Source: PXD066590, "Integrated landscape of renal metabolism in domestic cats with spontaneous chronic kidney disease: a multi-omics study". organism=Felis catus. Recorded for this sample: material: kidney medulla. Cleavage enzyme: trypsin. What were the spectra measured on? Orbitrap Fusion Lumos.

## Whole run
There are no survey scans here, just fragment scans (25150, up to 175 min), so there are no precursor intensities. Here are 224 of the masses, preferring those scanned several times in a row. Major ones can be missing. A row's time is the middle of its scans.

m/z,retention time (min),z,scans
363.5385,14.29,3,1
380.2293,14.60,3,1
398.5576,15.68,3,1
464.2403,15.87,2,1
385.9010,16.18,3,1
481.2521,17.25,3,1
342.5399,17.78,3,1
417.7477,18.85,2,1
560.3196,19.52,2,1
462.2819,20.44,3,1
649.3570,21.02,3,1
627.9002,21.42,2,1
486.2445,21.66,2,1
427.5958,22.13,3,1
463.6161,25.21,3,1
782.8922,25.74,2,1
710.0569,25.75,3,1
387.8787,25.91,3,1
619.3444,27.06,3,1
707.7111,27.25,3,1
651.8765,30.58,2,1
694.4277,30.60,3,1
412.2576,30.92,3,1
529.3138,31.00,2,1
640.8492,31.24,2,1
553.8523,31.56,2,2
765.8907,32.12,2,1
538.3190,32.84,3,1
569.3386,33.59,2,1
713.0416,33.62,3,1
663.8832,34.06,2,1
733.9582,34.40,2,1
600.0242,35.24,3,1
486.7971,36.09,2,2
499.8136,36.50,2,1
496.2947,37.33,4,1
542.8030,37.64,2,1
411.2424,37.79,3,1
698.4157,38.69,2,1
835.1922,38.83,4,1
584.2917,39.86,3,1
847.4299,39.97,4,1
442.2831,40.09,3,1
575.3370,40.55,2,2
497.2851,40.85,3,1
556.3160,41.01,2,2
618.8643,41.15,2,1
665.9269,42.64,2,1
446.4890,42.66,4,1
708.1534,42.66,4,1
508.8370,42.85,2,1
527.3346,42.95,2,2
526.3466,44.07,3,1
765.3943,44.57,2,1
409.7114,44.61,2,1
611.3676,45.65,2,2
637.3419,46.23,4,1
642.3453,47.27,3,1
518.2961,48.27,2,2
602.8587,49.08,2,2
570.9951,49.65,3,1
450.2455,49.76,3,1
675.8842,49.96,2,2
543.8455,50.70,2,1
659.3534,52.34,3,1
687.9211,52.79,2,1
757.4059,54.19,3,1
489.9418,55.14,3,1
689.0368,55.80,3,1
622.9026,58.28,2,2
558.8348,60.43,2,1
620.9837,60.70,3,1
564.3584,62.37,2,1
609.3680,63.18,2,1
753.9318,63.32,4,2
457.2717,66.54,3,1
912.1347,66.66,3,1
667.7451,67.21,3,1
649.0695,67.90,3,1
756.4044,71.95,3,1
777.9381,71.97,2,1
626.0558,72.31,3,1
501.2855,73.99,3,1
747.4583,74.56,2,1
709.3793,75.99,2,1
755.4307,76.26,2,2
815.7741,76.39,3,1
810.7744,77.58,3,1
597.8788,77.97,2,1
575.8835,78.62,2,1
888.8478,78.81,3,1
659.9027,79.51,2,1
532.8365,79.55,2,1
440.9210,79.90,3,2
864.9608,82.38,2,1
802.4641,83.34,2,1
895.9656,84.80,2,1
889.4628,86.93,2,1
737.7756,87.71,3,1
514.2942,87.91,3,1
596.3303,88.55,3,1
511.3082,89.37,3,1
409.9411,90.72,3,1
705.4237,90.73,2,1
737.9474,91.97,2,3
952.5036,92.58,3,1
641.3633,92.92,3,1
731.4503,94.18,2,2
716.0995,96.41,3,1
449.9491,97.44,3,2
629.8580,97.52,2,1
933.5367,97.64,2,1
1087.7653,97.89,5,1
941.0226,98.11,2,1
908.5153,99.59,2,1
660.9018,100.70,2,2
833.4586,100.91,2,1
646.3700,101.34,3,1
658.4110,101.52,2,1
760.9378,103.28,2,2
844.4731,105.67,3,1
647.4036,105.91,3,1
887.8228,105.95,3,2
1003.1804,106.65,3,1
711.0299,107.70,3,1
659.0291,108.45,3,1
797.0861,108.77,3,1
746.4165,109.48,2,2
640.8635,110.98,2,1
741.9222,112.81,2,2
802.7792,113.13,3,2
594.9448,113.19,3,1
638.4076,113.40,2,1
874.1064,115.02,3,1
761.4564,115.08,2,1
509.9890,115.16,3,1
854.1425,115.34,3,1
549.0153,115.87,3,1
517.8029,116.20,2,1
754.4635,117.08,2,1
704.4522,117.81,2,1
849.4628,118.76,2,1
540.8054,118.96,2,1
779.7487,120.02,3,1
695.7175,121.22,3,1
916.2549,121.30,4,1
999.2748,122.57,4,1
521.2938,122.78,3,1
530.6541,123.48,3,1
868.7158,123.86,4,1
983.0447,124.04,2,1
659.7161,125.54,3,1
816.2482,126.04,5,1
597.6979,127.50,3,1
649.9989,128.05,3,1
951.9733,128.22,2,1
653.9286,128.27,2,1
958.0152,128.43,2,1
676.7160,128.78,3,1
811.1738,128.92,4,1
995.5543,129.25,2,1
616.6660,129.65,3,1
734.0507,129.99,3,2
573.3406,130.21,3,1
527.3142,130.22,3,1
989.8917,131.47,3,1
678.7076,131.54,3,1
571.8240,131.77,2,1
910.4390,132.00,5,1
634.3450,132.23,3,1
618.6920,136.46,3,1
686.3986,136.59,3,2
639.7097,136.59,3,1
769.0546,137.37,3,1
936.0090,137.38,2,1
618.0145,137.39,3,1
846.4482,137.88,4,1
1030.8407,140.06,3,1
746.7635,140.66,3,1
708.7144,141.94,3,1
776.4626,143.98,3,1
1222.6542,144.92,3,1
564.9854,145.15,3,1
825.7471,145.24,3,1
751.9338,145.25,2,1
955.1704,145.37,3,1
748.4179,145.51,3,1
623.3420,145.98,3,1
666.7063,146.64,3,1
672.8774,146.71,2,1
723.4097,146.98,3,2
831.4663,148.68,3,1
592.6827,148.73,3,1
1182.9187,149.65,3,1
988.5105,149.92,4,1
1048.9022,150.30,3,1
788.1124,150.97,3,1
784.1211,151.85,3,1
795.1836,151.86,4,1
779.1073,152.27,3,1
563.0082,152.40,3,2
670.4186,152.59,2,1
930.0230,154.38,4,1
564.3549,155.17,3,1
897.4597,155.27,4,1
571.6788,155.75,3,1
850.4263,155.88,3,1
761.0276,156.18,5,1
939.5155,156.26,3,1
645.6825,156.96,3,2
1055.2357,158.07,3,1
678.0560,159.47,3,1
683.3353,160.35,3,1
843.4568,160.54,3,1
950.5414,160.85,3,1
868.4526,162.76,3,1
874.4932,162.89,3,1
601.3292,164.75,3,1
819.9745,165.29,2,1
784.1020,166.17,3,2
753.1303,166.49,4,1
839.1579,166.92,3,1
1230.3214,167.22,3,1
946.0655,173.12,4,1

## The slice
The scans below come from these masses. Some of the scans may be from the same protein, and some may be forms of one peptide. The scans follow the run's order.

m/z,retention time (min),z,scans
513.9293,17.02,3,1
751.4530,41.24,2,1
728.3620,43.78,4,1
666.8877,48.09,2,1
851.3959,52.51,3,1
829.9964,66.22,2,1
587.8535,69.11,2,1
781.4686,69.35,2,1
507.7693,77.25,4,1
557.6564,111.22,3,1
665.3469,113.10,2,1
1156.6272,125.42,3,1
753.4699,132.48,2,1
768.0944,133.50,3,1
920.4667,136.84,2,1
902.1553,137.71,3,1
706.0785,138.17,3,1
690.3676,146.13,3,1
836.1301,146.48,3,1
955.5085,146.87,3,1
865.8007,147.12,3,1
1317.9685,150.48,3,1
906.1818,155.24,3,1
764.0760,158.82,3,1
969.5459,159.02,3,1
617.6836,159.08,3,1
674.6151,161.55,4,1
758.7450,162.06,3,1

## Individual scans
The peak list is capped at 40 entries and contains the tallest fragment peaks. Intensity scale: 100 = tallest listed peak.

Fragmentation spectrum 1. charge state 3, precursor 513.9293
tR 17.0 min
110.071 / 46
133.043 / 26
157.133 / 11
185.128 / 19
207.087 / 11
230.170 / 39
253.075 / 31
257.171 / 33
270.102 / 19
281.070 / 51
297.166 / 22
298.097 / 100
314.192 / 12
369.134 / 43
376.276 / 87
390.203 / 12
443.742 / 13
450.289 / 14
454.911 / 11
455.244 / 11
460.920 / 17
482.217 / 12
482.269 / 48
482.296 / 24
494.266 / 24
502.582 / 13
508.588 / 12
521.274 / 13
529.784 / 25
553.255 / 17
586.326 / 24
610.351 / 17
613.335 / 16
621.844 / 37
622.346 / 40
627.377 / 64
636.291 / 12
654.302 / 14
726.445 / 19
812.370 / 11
Peak annotations: y1 +K(+229.16) (376.276), y2^2 +H (257.171), y3 +N (627.377), y3^2 (314.192), y4 +V (726.445), y5^2 +C(+57.02) (443.742), y6^2 +T (494.266), y7^2 +A (529.784), y8^2 +L (586.326), y9^2 +A (621.844), b2 +C(+57.02)H (298.097), b3 +A (369.134), b4 +L (482.217), b5 +A (553.255), b6 +T (654.302), y3-NH3 (610.351), y7-NH3^2 (521.274), y9-NH3^2 (613.335), b6-H2O (636.291), a1 (133.043), a2 (270.102), internal-AL-CO (157.133), internal-AL (185.128), imm(H) (110.071), intact tag (230.170), y9^2 isotope (622.346)
Top candidate: C(+57.02)HALATC(+57.02)VNHK(+229.16), probability 0.99
From: Uromodulin (UMOD, A0ABI7Z939)

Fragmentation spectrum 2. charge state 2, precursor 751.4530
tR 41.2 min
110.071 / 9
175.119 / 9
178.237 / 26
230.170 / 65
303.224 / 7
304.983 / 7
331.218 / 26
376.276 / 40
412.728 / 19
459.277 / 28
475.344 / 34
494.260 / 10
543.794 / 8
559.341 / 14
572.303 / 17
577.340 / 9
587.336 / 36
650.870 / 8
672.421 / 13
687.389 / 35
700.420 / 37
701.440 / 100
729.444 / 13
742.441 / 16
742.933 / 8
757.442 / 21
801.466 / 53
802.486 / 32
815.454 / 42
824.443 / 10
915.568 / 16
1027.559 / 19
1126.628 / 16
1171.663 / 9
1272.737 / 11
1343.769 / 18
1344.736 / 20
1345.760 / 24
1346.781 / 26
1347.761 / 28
Peak annotations: y1 +K(+229.16) (376.276), y2 +V (475.344), y4 +PE (701.440), y5 +T (802.486), y6 +L (915.568), b1 +(+229.16)-T (331.218), b2 +Q (459.277), b3 +Q (587.336), b4 +L (700.420), b5 +T (801.466), b7 +PE (1027.559), b8 +V (1126.628), y8-H2O^2 (577.340), a1 (303.224), a3 (559.341), a4 (672.421), p-H2O^2 (742.441), p-NH3^2 (742.933), intact tag (230.170)
Top candidate: (+229.16)-TQQLTPEVK(+229.16), probability 0.99
From: Alpha-2-macroglobulin (A2M, A0ABI7YCN6)

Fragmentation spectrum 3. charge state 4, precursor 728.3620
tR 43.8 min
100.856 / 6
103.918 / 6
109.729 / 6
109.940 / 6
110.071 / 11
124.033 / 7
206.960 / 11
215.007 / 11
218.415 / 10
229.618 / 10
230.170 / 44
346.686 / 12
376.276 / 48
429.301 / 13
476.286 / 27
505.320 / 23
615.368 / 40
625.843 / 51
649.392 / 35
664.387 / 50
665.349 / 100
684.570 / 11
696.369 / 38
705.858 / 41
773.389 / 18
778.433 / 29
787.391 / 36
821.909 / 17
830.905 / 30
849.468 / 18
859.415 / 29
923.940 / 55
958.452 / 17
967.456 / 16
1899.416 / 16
Peak annotations: y1 +K(+229.16) (376.276), y2 +E (505.320), y3 +C(+57.02) (665.349), y4 +I (778.433), y5 +A (849.468), b4^2 (476.286), b7^2 +PSN(+0.98) (625.843), b8^2 +C(+57.02) (705.858), b9^2 +Y (787.391), b10^2 +S (830.905), b11^2 +G (859.415), b12^2 +E (923.940), b13^2 +S (967.456), b10-H2O^2 (821.909), b13-H2O^2 (958.452), intact tag (230.170)
Top candidate: (+229.16)-K(+229.16)YSNPSN(+0.98)C(+57.02)YSGESQAIC(+57.02)EK(+229.16), probability 0.90
From: Alpha-2-macroglobulin (A2M, A0ABI7YCN6)

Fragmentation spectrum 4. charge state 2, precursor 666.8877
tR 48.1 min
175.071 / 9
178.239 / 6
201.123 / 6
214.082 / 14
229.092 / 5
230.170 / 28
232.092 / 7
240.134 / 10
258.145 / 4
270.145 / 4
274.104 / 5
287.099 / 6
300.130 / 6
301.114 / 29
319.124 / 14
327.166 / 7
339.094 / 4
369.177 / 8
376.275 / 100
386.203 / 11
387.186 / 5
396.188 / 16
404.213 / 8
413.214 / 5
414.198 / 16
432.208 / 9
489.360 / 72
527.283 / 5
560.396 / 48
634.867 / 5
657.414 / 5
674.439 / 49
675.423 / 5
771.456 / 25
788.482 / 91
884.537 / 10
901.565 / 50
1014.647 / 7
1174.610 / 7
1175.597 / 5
Peak annotations: y1 +K(+229.16) (376.275), y2 +I (489.360), y3 +A (560.396), y4 +N (674.439), y5 +N (788.482), y6 +L (901.565), y7 +L (1014.647), b2 +SS (175.071), b3 +G (232.092), b4 +S (319.124), b5 +L (432.208), y4-NH3 (657.414), y5-NH3 (771.456), y6-NH3 (884.537), b3-H2O (214.082), b4-H2O (301.114), b5-H2O (414.198), b6-H2O (527.283), a5 (404.213), internal-SL (201.123), internal-NN (229.092), internal-GSL-H2O (240.134), internal-GSL (258.145), internal-NNA (300.130), internal-LNNA (413.214), intact tag (230.170)
Top candidate: SSGSLLNNAIK(+229.16), probability 0.99
From: Alpha-2-macroglobulin (A2M, A0ABI7YCN6)

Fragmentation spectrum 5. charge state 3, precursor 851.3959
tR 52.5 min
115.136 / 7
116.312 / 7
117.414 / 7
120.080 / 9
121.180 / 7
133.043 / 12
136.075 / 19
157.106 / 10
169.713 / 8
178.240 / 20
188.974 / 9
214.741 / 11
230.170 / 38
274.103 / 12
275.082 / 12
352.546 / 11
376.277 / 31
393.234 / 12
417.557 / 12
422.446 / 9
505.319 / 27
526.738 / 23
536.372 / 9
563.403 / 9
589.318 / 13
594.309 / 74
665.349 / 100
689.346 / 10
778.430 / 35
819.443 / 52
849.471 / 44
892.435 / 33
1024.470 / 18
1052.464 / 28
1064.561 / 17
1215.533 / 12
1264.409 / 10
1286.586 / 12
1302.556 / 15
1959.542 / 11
Relative to scan 3, this peptide measures about 358.25 Da lighter. Recurring here: scan 3's y1, y2, y3, y4 and y5.
Peak annotations: y1 +K(+229.16) (376.277), y2 +E (505.319), y3 +C(+57.02) (665.349), y4 +I (778.430), y5 +A (849.471), y7 +SQ (1064.561), b1 +(+229.16)-Y (393.234), b3 +SN (594.309), b6 +PSN (892.435), b7 +C(+57.02) (1052.464), b8 +Y (1215.533), b9 +S (1302.556), a7 (1024.470), internal-SGE (274.103), internal-NC(+57.02) (275.082), imm(C(cam)) (133.043), imm(Y) (136.075), intact tag (230.170)
Top candidate: (+229.16)-YSNPSNC(+57.02)YSGESQAIC(+57.02)EK(+229.16), probability 0.99
From: Alpha-2-macroglobulin (A2M, A0ABI7YCN6)

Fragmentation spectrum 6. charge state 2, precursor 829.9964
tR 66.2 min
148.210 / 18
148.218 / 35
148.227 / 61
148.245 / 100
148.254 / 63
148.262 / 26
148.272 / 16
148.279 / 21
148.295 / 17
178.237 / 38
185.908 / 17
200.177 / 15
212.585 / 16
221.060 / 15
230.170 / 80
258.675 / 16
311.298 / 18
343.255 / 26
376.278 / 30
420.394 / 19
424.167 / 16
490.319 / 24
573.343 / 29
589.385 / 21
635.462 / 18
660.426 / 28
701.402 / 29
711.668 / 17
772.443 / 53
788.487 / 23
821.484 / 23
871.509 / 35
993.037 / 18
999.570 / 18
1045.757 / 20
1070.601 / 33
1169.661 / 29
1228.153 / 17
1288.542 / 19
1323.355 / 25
Peak annotations: y1 +K(+229.16) (376.278), y2 +N (490.319), y3 +V (589.385), y4 +A (660.426), y5 +Q (788.487), b1 +(+229.16)-L (343.255), b3 +TE (573.343), b4 +Q (701.402), b5 +A (772.443), b6 +V (871.509), b7 +Q (999.570), b8 +A (1070.601), b9 +V (1169.661), p-NH3^2 (821.484), intact tag (230.170)
Top candidate: (+229.16)-LTEQAVQAVNK(+229.16), probability 0.99
From: Serine/threonine-protein phosphatase CPPED1 (CPPED1, A0ABI7WIN5)

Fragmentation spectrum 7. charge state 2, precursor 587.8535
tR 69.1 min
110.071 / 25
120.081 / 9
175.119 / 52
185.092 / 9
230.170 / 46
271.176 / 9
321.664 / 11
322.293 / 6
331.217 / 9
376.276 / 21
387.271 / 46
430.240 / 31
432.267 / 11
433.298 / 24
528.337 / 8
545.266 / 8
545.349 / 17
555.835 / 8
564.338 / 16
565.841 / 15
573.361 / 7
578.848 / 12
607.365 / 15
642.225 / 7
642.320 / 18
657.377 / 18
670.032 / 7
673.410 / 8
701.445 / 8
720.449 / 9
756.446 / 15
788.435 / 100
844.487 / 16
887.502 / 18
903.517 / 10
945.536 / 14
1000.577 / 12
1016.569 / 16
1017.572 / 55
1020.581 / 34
Peak annotations: y1 +R (175.119), y3 +VL (387.271), y7 (844.487), b1 +(+229.16)-T (331.217), b2 +T (432.267), b3 +I (545.349), b4 +Q (673.410), b5 +D (788.435), b6 +V (887.502), b7 +L (1000.577), y2-NH3 (271.176), p-H2O^2 (578.848), intact tag (230.170)
Top candidate: (+229.16)-TTIQDVLR, probability 0.99
From: AP-2 complex subunit alpha (AP2A2, A0ABI7W592)

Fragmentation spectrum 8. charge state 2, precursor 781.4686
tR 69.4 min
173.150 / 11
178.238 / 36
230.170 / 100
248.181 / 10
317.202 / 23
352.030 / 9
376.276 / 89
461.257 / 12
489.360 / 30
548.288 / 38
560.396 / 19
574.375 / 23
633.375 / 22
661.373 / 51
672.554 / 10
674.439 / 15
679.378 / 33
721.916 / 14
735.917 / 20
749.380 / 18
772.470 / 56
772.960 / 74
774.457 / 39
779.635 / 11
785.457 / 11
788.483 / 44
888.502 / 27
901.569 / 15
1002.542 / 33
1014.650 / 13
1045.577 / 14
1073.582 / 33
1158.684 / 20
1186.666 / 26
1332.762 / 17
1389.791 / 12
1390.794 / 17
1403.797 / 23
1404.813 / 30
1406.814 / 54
Against scan 4, this peptide measures about 229.16 Da heavier. Recurring here: scan 4's y1, y2, y3, y4, y5, y6 and y7. Shifted by that mass: that scan's b3 to 461.257, b4 to 548.288, b5 to 661.373.
Peak annotations: y1 +K(+229.16) (376.276), y2 +I (489.360), y3 +A (560.396), y4 +N (674.439), y5 +N (788.483), y6 +L (901.569), y7 +L (1014.650), b1 +(+229.16)-S (317.202), b3 +SG (461.257), b4 +S (548.288), b5 +L (661.373), b6 +L (774.457), b7 +N (888.502), b8 +N (1002.542), b9 +A (1073.582), b10 +I (1186.666), a5 (633.375), p-H2O^2 (772.470), p-NH3^2 (772.960), intact tag (230.170)
Top candidate: (+229.16)-SSGSLLNNAIK(+229.16), probability 0.99
From: Alpha-2-macroglobulin (A2M, A0ABI7YCN6)

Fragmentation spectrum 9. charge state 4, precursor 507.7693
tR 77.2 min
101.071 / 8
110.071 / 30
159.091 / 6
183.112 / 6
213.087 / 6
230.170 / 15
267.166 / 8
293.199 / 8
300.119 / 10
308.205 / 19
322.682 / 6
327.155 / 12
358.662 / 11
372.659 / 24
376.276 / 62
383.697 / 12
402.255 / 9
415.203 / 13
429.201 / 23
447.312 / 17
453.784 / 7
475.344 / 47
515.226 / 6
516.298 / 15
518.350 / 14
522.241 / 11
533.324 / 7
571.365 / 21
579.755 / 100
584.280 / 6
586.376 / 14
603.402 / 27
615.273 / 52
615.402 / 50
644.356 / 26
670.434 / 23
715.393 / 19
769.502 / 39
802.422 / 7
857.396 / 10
Peak annotations: y1 +K(+229.16) (376.276), y2 +V (475.344), y3 +Q (603.402), b3 +(+229.16)-GHC(+57.02) (584.280), b4^2 +C(+57.02) (372.659), b5 +L (857.396), b5^2 (429.201), b6^2 +W (522.241), b7^2 +D (579.755), b8^2 +A (615.273), y3-NH3 (586.376), imm(Q) (101.071), imm(H) (110.071), imm(W) (159.091), intact tag (230.170)
Top candidate: (+229.16)-GHC(+57.02)C(+57.02)LWDAPVQVK(+229.16), probability 0.99
From: Uromodulin (UMOD, A0ABI7Z939)

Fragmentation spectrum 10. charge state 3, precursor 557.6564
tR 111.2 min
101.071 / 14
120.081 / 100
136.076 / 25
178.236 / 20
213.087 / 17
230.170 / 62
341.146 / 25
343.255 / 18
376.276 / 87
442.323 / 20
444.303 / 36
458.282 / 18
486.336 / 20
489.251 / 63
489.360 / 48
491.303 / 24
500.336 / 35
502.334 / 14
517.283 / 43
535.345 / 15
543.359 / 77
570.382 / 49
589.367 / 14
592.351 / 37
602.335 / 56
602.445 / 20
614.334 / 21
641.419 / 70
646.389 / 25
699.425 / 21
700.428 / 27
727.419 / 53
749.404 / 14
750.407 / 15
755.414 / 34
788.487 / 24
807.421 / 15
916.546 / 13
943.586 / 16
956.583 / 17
Peak annotations: y1 +K(+229.16) (376.276), y2 +D (491.303), y3 +T (592.351), y4 +Y (755.414), b1 +(+229.16)-L (343.255), b2 +V (442.323), b3 +Q (570.382), b4 +A (641.419), b5 +F (788.487), b6 +Q (916.546), imm(Q) (101.071), imm(F) (120.081), imm(Y) (136.076), intact tag (230.170)
Top candidate: (+229.16)-LVQAFQYTDK(+229.16), probability 0.99
From: thioredoxin-dependent peroxiredoxin (PRDX4, A0ABI7W0Z5)
Probable co-eluting peptide: (+229.16)-TGEPIPDQLLK(+229.16), 3+, precursor 557.00. Ions: y2 (489.360), b3 (517.283), y3 (602.445), b4 (614.334), b5 (727.419)

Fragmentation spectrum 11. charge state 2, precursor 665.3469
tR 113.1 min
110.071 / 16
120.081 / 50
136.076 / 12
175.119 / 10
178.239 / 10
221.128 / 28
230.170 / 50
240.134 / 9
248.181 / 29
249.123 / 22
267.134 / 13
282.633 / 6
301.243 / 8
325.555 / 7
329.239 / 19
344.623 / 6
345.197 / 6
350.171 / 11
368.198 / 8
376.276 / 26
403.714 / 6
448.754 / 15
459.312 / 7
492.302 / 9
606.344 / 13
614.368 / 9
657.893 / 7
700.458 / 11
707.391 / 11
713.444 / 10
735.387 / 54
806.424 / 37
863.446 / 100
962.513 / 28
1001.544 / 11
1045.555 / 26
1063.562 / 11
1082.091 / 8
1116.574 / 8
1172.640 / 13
Peak annotations: y2 +FT (267.134), b1 +(+229.16)-V (329.239), b2 +Y (492.302), b3 +N (606.344), b4 +E (735.387), b5 +A (806.424), b6 +G (863.446), b7 +V (962.513), b8 +T (1063.562), y2-H2O (249.123), y3-H2O (350.171), b8-H2O (1045.555), a1 (301.243), a4 (707.391), imm(F) (120.081), imm(Y) (136.076), intact tag (230.170)
Top candidate: (+229.16)-VYNEAGVTFT, probability 0.99
From: Glutamate dehydrogenase 1, mitochondrial (GLUD1, A0ABI7WMV6)

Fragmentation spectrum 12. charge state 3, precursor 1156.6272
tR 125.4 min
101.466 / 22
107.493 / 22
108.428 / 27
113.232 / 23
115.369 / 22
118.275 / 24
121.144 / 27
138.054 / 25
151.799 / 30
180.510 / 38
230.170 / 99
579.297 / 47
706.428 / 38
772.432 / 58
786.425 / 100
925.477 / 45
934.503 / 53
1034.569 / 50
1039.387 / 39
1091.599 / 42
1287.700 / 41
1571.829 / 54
Peak annotations: y9 (1287.700), b3 +(+229.16)-YGE (579.297), b11 (1571.829), b11^2 (786.425), b14^2 +PAQ (934.503), b16^2 +VT (1034.569), intact tag (230.170)
Top candidate: (+229.16)-YGEATFTGTGK(+229.16)PAQVTIQYSGTVFEK(+229.16), probability 0.60
From: Alpha-2-macroglobulin (A2M, A0ABI7YCN6), if the peptide is right

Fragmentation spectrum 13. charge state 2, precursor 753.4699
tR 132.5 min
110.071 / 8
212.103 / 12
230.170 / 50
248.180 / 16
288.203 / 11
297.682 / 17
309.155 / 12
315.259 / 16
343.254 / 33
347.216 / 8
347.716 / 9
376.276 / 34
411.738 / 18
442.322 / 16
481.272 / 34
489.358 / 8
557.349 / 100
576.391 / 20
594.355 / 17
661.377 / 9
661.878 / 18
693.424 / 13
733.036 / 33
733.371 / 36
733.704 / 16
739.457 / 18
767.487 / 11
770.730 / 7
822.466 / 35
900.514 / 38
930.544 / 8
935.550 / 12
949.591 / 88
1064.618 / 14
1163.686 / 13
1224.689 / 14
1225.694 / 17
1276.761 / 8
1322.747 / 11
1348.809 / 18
Peak annotations: y1 +K(+229.16) (376.276), y2 +I (489.358), y3 +S (576.391), y4 +Y (739.457), y6 +PL (949.591), y7 +D (1064.618), y8 +V (1163.686), b1 +(+229.16)-L (343.254), b2 +V (442.322), b3 +D (557.349), b5 +PL (767.487), b6 +Y (930.544), a1 (315.259), intact tag (230.170)
Top candidate: (+229.16)-LVDPLYSIK(+229.16), probability 0.99
From: Glucosamine-6-phosphate isomerase (GNPDA1, A0ABI8AI95)
Probable co-eluting peptide: (+229.16)-NHLVEIPPNLPSSLVELR, 3+, precursor 752.77. Ions: y2 (288.203), b2 (481.272), b3 (594.355), b4 (693.424), b5 (822.466), y8 (900.514), b6 (935.550), y11 (1224.689)

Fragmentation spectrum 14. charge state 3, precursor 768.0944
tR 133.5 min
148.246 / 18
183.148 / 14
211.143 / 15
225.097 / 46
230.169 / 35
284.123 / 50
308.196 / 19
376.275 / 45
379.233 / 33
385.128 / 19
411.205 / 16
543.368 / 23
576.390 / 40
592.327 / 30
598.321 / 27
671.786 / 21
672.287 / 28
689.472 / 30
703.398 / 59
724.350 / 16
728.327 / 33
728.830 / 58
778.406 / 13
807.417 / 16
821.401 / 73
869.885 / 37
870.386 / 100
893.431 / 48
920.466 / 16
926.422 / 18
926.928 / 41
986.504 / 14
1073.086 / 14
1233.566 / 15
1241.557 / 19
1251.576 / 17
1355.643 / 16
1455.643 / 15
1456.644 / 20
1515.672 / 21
Peak annotations: y1 +K(+229.16) (376.275), y3 +SL (576.390), y4 +L (689.472), b3 +(+229.16)-SLL (543.368), b4 +C(+57.02) (703.398), intact tag (230.169)
Top candidate: (+229.16)-SLLC(+57.02)PPDTGVSEQLSLK(+229.16), probability 0.85
From: Alpha-2-macroglobulin (A2M, A0ABI7YCN6)

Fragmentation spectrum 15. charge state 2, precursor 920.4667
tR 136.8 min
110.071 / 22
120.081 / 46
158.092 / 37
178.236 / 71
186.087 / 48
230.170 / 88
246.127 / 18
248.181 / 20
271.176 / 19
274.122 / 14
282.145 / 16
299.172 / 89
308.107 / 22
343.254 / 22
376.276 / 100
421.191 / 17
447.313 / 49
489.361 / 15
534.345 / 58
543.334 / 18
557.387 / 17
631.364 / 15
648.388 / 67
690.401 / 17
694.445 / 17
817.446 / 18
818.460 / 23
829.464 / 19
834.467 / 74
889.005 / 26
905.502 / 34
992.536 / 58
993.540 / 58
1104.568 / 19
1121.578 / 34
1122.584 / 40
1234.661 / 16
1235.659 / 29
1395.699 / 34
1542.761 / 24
Peak annotations: y1 +K(+229.16) (376.276), y2 +A (447.313), y3 +S (534.345), y4 +N (648.388), y5 +W (834.467), y6 +A (905.502), y7 +S (992.536), y8 +E (1121.578), y9 +L (1234.661), b2 +NA (186.087), b3 +L (299.172), y4-NH3 (631.364), y5-NH3 (817.446), b3-NH3 (282.145), a2 (158.092), a3 (271.176), internal-C(+57.02)L-CO (246.127), internal-C(+57.02)L (274.122), internal-FC(+57.02) (308.107), internal-LFC(+57.02) (421.191), imm(F) (120.081), intact tag (230.170), y7 isotope (993.540), y8 isotope (1122.584)
Top candidate: NALFC(+57.02)LESAWNSAK(+229.16), probability 0.99
From: Alpha-2-macroglobulin (A2M, A0ABI7YCN6)

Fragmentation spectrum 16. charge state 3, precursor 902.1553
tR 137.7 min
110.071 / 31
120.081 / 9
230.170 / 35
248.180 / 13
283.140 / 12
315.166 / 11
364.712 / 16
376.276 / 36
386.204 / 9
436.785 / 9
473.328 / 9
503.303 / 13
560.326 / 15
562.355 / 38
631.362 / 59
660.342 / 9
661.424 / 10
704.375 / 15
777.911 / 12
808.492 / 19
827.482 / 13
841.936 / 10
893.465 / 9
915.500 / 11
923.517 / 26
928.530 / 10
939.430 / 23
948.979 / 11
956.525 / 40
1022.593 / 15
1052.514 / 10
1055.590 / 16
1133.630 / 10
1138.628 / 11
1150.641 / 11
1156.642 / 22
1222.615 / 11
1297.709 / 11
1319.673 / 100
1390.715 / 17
Peak annotations: y1 +K(+229.16) (376.276), y2 +W (562.355), y3 +V (661.424), y4 +F (808.492), y5 +D (923.517), y6 +V (1022.593), y7 +Q (1150.641), y8 +F (1297.709), b3 +(+229.16)-SSV (503.303), b4 +G (560.326), b5 +A (631.362), b7 +PV (827.482), b8 +E (956.525), b9 +V (1055.590), b10 +T (1156.642), b12^2 +HN (704.375), b13^2 +F (777.911), b14^2 +Q (841.936), b16^2 +VD (948.979), b10-H2O (1138.628), b12-NH3 (1390.715), a8 (928.530), internal-SVGA (315.166), imm(H) (110.071), imm(F) (120.081), intact tag (230.170)
Top candidate: (+229.16)-SSVGAPVEVTHNFQVDFVWK(+229.16), probability 0.99
From: Upf1 domain-containing protein (UPF1, A0ABI8AFG5)

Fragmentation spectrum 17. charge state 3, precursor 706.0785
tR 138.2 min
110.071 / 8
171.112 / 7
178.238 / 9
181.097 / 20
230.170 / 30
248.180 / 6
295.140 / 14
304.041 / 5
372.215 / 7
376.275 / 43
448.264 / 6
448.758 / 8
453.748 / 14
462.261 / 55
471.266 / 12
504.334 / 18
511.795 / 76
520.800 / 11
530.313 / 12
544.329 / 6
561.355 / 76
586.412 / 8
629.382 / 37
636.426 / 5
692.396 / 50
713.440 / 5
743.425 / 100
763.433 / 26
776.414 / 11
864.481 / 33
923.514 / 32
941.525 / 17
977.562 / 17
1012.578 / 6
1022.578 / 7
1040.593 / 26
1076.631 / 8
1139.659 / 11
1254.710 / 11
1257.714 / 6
Peak annotations: y1 +K(+229.16) (376.275), y2 +Q (504.334), y3 +G (561.355), y4 +M (692.396), y5 +A (763.433), y6 +T (864.481), y7 +L (977.562), y8 +V (1076.631), b3 +(+229.16)-VNS (530.313), b4 +V (629.382), b5 +N (743.425), b7 +PT (941.525), b8 +V (1040.593), b9 +V (1139.659), y3-NH3 (544.329), b7-H2O (923.514), b8-H2O (1022.578), intact tag (230.170)
Top candidate: (+229.16)-VNSVNPTVVLTAMGQK(+229.16), probability 0.99
From: Carbonyl reductase [NADPH] 2-like (A0ABI7Y459)

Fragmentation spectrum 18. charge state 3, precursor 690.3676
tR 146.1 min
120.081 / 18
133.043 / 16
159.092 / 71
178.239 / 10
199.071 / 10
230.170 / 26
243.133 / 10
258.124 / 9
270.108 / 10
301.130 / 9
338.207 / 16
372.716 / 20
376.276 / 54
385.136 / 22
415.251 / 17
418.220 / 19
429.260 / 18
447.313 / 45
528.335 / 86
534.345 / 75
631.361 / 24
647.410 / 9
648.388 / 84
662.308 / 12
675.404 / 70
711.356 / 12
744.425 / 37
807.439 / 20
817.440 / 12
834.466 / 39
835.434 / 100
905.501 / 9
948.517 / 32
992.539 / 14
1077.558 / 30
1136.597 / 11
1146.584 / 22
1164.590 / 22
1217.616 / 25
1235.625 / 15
Compared with scan 15, this peptide measures about 229.16 Da heavier. Shared peaks include that scan's y1, y2, y3, y4, y5, y6 and y7. Moved by the same mass: scan 15's b2 to 415.251, b3 to 528.335.
Peak annotations: y1 +K(+229.16) (376.276), y2 +A (447.313), y3 +S (534.345), y4 +N (648.388), y5 +W (834.466), y6 +A (905.501), y7 +S (992.539), b2 +(+229.16)-NA (415.251), b3 +L (528.335), b4 +F (675.404), b5 +C(+57.02) (835.434), b6 +L (948.517), b7 +E (1077.558), b8 +S (1164.590), b9 +A (1235.625), y4-NH3 (631.361), y5-NH3 (817.440), b8-H2O (1146.584), b9-H2O (1217.616), a4 (647.410), a5 (807.439), a8 (1136.597), internal-LE (243.133), internal-AW (258.124), internal-WN (301.130), imm(F) (120.081), imm(C(cam)) (133.043), imm(W) (159.092), intact tag (230.170)
Top candidate: (+229.16)-NALFC(+57.02)LESAWNSAK(+229.16), probability 0.99
From: Alpha-2-macroglobulin (A2M, A0ABI7YCN6)

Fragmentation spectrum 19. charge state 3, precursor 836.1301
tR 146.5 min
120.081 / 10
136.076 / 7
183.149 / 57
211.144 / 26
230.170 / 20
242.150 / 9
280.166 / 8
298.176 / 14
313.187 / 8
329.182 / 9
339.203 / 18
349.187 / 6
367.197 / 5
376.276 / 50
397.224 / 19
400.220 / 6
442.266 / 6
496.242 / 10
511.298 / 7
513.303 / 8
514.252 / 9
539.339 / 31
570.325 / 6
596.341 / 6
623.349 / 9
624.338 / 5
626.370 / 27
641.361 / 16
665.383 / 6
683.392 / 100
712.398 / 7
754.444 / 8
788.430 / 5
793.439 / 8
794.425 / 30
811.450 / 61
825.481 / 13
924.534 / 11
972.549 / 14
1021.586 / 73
Peak annotations: y1 +K(+229.16) (376.276), y2 +Y (539.339), y3 +S (626.370), y4 +G (683.392), y5 +Q (811.450), y6 +I (924.534), y7 +P (1021.586), y7^2 (511.298), b4 (329.182), b5 +L (442.266), b6 +A (513.303), b7 +Q (641.361), b8 +L (754.444), b9 +A (825.481), b10 +F (972.549), y4-H2O (665.383), y5-H2O (793.439), y5-NH3 (794.425), y5-H2O^2 (397.224), b7-H2O (623.349), b7-NH3 (624.338), internal-PL-CO (183.149), internal-PL (211.144), internal-QL (242.150), internal-PLS-H2O (280.166), internal-PLS (298.176), internal-LAQ (313.187), internal-PIQ (339.203), internal-PLSSE (514.252), imm(F) (120.081), imm(Y) (136.076), intact tag (230.170)
Top candidate: LASGLAQLAFPLSSEPIQGSYK(+229.16), probability 0.99
From: Alpha-2-macroglobulin (A2M, A0ABI7YCN6)

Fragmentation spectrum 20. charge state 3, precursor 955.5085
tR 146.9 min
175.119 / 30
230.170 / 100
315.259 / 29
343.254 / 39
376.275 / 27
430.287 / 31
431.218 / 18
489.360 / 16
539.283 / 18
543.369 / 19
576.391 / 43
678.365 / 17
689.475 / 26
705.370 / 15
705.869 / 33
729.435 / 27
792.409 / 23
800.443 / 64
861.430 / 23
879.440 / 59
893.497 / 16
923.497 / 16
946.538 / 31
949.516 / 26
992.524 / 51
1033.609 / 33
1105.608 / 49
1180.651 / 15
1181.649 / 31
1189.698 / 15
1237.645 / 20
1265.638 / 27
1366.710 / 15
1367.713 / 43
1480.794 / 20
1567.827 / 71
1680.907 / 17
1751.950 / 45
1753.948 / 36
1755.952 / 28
Against scan 14, this peptide measures about 562.24 Da heavier. Recurring here: scan 14's y1, y3 and y4. Shifted by that mass: scan 14's b3 to 1105.608 (b8 here), b4 to 1265.638 (b9 here).
Peak annotations: y1 +K(+229.16) (376.275), y2 +L (489.360), y3 +S (576.391), y4 +L (689.475), y7 +SEQ (1033.609), y9 +GV (1189.698), y13^2 (800.443), b4 (678.365), b5 +N (792.409), b6 +S (879.440), b7 +L (992.524), b8 +L (1105.608), b9 +C(+57.02) (1265.638), b6-H2O (861.430), a9 (1237.645), intact tag (230.170)
Top candidate: (+229.16)-EATFNSLLC(+57.02)PPDTGVSEQLSLK(+229.16), probability 0.99
From: Alpha-2-macroglobulin (A2M, A0ABI7YCN6)

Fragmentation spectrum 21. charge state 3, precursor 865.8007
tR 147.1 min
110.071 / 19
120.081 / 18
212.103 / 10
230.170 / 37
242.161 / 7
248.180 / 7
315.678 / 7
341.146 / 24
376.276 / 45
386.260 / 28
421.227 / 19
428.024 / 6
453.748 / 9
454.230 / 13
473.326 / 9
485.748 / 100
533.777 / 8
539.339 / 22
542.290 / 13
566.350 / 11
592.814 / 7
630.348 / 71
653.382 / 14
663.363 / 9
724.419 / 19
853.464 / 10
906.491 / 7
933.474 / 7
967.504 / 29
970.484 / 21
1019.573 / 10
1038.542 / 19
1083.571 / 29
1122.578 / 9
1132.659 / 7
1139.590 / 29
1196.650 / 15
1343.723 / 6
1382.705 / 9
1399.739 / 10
Peak annotations: y1 +K(+229.16) (376.276), y2 +Y (539.339), y3 +N (653.382), y4 +A (724.419), y5 +E (853.464), y6 +N (967.504), y7 +A (1038.542), y8 +T (1139.590), y10 +FI (1399.739), b2 +(+229.16)-GV (386.260), b4 +PM(+15.99) (630.348), b7 +PNE (970.484), b8 +L (1083.571), b9 +I (1196.650), b10 +F (1343.723), y10-NH3 (1382.705), b4-CH4SO (566.350), b7-CH4SO (906.491), b8-CH4SO (1019.573), b9-CH4SO (1132.659), internal-PN (212.103), internal-PNE (341.146), internal-PNEL (454.230), imm(F) (120.081), intact tag (230.170)
Top candidate: (+229.16)-GVPM(+15.99)PNELIFITANEANYK(+229.16), probability 0.99
From: Alpha-2-macroglobulin (A2M, A0ABI7YCN6)

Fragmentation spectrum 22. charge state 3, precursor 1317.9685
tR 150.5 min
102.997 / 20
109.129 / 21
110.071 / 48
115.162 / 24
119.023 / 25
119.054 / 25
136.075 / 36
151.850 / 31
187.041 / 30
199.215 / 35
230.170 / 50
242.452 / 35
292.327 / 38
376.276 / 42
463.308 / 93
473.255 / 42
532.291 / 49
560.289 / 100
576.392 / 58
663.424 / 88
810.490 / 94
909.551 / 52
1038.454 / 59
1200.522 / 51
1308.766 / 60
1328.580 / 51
Peak annotations: y1 +K(+229.16) (376.276), y2 +S (463.308), y3 +L (576.392), y4 +S (663.424), y5 +F (810.490), y6 +V (909.551), y10 (1308.766), b2 +(+229.16)-DQ (473.255), b3 +S (560.289), b8 (1200.522), b9 +Q (1328.580), a3 (532.291), imm(H) (110.071), imm(Y) (136.075), intact tag (230.170)
Top candidate: (+229.16)-DQSPC(+57.02)YGYQWVSAENEEAYHTANLVFSLSK(+229.16), probability 0.90
From: Alpha-2-macroglobulin (A2M, A0ABI7YCN6)

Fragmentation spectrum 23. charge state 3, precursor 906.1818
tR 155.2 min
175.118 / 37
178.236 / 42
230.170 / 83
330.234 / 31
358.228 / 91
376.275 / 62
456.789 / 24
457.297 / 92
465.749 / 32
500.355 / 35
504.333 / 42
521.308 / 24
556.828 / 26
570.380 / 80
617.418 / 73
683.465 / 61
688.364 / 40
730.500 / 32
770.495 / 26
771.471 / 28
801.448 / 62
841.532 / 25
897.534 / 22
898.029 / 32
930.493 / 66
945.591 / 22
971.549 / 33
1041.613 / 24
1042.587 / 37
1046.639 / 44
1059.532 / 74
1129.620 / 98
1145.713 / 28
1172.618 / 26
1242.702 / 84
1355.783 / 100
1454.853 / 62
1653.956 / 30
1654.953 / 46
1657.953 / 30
Peak annotations: y1 +K(+229.16) (376.275), y2 +Q (504.333), y3 +L (617.418), y4 +I (730.500), y6 +SQ (945.591), y7 +T (1046.639), y8 +V (1145.713), b4 (688.364), b5 +L (801.448), b6 +E (930.493), b7 +E (1059.532), b8 +L (1172.618), y5-NH3 (841.532), intact tag (230.170)
Top candidate: (+229.16)-C(+57.02)LNALEELGTLQVTSQILQK(+229.16), probability 0.99
From: Hepatoma-derived growth factor-related protein 2 (HDGFL2, A0ABI8ARI7)

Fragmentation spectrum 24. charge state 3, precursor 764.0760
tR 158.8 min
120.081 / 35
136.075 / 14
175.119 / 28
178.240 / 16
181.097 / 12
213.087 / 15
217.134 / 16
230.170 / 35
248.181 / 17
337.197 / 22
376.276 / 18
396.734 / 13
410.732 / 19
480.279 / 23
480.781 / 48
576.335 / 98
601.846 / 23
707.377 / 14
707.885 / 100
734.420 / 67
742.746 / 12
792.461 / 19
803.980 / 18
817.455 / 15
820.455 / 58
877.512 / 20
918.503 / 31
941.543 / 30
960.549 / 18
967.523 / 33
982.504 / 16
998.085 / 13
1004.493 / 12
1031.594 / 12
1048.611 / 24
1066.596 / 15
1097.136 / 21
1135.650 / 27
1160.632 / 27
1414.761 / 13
Peak annotations: y1 +R (175.119), y6 (734.420), y8 +TM(+15.99) (982.504), b3 +(+229.16)-AFQ (576.335), b5 +PF (820.455), b6 +F (967.523), b7 +V (1066.596), y7-CH4SO (817.455), y8-CH4SO (918.503), y9-CH4SO (1031.594), y10-CH4SO (1160.632), a5 (792.461), p-CH4SO^3 (742.746), imm(F) (120.081), imm(Y) (136.075), intact tag (230.170)
Top candidate: (+229.16)-AFQPFFVELTM(+15.99)PYSVIR, probability 0.90
From: Alpha-2-macroglobulin (A2M, A0ABI7YCN6)

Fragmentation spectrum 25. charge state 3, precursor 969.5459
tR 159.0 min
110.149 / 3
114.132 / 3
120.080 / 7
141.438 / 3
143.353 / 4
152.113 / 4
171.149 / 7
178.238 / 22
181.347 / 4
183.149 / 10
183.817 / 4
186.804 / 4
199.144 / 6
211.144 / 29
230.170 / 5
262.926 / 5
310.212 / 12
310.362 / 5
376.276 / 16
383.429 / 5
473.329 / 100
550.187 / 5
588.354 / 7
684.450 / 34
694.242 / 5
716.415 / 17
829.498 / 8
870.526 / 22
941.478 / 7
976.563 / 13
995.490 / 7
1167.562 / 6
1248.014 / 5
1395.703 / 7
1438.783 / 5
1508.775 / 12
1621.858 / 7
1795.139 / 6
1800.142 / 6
Peak annotations: y1 +K(+229.16) (376.276), y2 +P (473.329), y3 +D (588.354), y4 +Q (716.415), y5 +I (829.498), y6 +F (976.563), b2 +VV (199.144), b14 (1508.775), b15 +I (1621.858), a2 (171.149), internal-PL-CO (183.149), internal-PL (211.144), internal-PLV (310.212), imm(F) (120.080), intact tag (230.170)
Top candidate: VVSLDGNFHPLSELIPLVFIQDPK(+229.16), probability 0.90
From: Alpha-2-macroglobulin (A2M, A0ABI7YCN6)

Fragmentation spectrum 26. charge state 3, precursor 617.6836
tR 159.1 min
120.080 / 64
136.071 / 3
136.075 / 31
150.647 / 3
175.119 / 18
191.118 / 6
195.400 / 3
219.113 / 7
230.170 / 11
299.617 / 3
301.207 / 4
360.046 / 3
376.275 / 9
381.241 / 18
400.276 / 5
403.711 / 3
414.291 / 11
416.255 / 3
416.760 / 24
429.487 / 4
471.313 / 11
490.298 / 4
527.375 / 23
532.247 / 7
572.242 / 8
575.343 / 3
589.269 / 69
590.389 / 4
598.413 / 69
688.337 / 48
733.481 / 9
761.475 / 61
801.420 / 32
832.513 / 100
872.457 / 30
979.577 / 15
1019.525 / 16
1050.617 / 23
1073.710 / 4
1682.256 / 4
Peak annotations: y1 +R (175.119), y4 +NQD (532.247), y5 +G (589.269), y6 +V (688.337), y7 +L (801.420), y8 +A (872.457), y9 +F (1019.525), b1 +(+229.16)-A (301.207), b2 +L (414.291), b3 +L (527.375), b4 +A (598.413), b5 +Y (761.475), b6 +A (832.513), b7 +F (979.577), b8 +A (1050.617), y5-NH3 (572.242), a5 (733.481), internal-AF-CO (191.118), internal-AF (219.113), imm(F) (120.080), imm(Y) (136.075), intact tag (230.170)
Top candidate: (+229.16)-ALLAYAFALVGNQDR, probability 0.99
From: Alpha-2-macroglobulin (A2M, A0ABI7YCN6)

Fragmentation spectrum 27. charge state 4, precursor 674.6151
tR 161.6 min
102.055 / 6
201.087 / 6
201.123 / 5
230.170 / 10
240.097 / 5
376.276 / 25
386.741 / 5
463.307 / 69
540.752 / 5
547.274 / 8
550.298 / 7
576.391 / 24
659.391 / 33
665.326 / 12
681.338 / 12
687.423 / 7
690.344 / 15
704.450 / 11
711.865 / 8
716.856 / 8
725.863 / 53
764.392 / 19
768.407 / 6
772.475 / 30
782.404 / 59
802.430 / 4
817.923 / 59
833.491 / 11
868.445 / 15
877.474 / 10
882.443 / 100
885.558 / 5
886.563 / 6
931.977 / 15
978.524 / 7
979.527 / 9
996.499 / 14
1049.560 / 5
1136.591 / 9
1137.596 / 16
Peak annotations: y1 +K(+229.16) (376.276), y2 +S (463.307), y3 +L (576.391), y4 +Q (704.450), y5 +E (833.491), b3 +(+229.16)-AMD (547.274), b7^2 (540.752), b10^2 +VLS (690.344), b11^2 +A (725.863), b12^2 +L (782.404), b13^2 +A (817.923), b14^2 +E (882.443), b15^2 +V (931.977), b16^2 +E (996.499), y4-NH3 (687.423), b10-H2O^2 (681.338), b11-H2O^2 (716.856), internal-AE (201.087), internal-LS (201.123), imm(E) (102.055), intact tag (230.170)
Top candidate: (+229.16)-AMDFDRDVLSALAEVEQLSK(+229.16), probability 0.99
From: Laminin subunit beta 1 (LAMB1, A0ABI7X5Y1)

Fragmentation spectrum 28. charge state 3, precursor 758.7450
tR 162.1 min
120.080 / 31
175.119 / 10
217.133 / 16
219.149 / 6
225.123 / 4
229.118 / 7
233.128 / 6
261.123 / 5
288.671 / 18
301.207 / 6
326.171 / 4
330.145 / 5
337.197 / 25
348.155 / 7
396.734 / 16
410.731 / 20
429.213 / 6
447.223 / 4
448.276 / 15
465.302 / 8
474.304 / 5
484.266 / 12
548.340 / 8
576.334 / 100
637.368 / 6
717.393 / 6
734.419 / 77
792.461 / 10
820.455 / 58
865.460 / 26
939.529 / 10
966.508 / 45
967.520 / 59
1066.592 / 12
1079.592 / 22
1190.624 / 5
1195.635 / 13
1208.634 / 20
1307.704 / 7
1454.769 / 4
Relative to scan 24, this peptide measures about 15.99 Da lighter. The peaks in common include that scan's b3, b5, b6, b7, y1 and y6. Moved by the same mass: scan 24's y8 to 966.508.
Peak annotations: y1 +R (175.119), y4 +SVI (474.304), y5 +Y (637.368), y6 +P (734.419), y7 +M (865.460), y8 +T (966.508), y9 +L (1079.592), y10 +E (1208.634), y11 +V (1307.704), y12 +F (1454.769), b1 +(+229.16)-A (301.207), b2 +F (448.276), b3 +Q (576.334), b5 +PF (820.455), b6 +F (967.520), b7 +V (1066.592), b8 +E (1195.635), y6-NH3 (717.393), y10-H2O (1190.624), a3 (548.340), a5 (792.461), a6 (939.529), internal-VE (229.118), internal-PY-CO (233.128), internal-PY (261.123), internal-PYS-H2O (330.145), internal-PYS (348.155), internal-PYSV (447.223), imm(F) (120.080)
Top candidate: (+229.16)-AFQPFFVELTMPYSVIR, probability 0.99
From: Alpha-2-macroglobulin (A2M, A0ABI7YCN6)

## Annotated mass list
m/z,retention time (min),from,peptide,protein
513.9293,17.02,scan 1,C(+57.02)HALATC(+57.02)VNHK(+229.16),UMOD
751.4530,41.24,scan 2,(+229.16)-TQQLTPEVK(+229.16),A2M
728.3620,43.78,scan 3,(+229.16)-K(+229.16)YSNPSN(+0.98)C(+57.02)YSGESQAIC(+57.02)EK(+229.16),A2M
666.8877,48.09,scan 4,SSGSLLNNAIK(+229.16),A2M
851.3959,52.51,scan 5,(+229.16)-YSNPSNC(+57.02)YSGESQAIC(+57.02)EK(+229.16),A2M
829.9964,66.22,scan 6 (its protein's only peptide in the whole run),(+229.16)-LTEQAVQAVNK(+229.16),CPPED1 (rests on one peptide)
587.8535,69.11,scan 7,(+229.16)-TTIQDVLR,AP2A2
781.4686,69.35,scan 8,(+229.16)-SSGSLLNNAIK(+229.16),A2M
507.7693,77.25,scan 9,(+229.16)-GHC(+57.02)C(+57.02)LWDAPVQVK(+229.16),UMOD
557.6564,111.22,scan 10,(+229.16)-LVQAFQYTDK(+229.16),PRDX4
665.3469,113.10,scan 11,(+229.16)-VYNEAGVTFT,GLUD1
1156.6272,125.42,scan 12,(+229.16)-YGEATFTGTGK(+229.16)PAQVTIQYSGTVFEK(+229.16) (uncertain),"A2M, if the peptide is right"
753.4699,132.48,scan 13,(+229.16)-LVDPLYSIK(+229.16),GNPDA1
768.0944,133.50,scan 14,(+229.16)-SLLC(+57.02)PPDTGVSEQLSLK(+229.16),A2M
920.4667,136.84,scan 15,NALFC(+57.02)LESAWNSAK(+229.16),A2M
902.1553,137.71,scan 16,(+229.16)-SSVGAPVEVTHNFQVDFVWK(+229.16),UPF1
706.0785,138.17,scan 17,(+229.16)-VNSVNPTVVLTAMGQK(+229.16),Carbonyl reductase [NADPH] 2-like (A0ABI7Y459)
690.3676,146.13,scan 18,(+229.16)-NALFC(+57.02)LESAWNSAK(+229.16),A2M
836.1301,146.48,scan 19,LASGLAQLAFPLSSEPIQGSYK(+229.16),A2M
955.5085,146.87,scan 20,(+229.16)-EATFNSLLC(+57.02)PPDTGVSEQLSLK(+229.16),A2M
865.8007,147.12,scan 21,(+229.16)-GVPM(+15.99)PNELIFITANEANYK(+229.16),A2M
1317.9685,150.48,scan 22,(+229.16)-DQSPC(+57.02)YGYQWVSAENEEAYHTANLVFSLSK(+229.16),A2M
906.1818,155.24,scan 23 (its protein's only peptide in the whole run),(+229.16)-C(+57.02)LNALEELGTLQVTSQILQK(+229.16),HDGFL2 (rests on one peptide)
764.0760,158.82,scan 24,(+229.16)-AFQPFFVELTM(+15.99)PYSVIR,A2M
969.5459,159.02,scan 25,VVSLDGNFHPLSELIPLVFIQDPK(+229.16),A2M
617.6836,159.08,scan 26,(+229.16)-ALLAYAFALVGNQDR,A2M
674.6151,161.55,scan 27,(+229.16)-AMDFDRDVLSALAEVEQLSK(+229.16),LAMB1
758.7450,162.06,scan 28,(+229.16)-AFQPFFVELTMPYSVIR,A2M

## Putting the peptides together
- Scans 1 and 9: 2 peptides of Uromodulin (UMOD, A0ABI7Z939). These scans cover residues 122-132 and 255-267 of its 642 residues.
- Scans 2, 3, 4, 5, 8, 14, 15, 18, 19, 20, 21, 22, 24, 25, 26 and 28: 13 peptides of Alpha-2-macroglobulin (A2M, A0ABI7YCN6). These scans cover residues 137-160, 172-193, 260-278, 365-383, 416-445, 780-796, 903-924, 983-991, 1072-1082, 1113-1126 and 1138-1152 of its 1464 residues. Scan 12 may belong here too.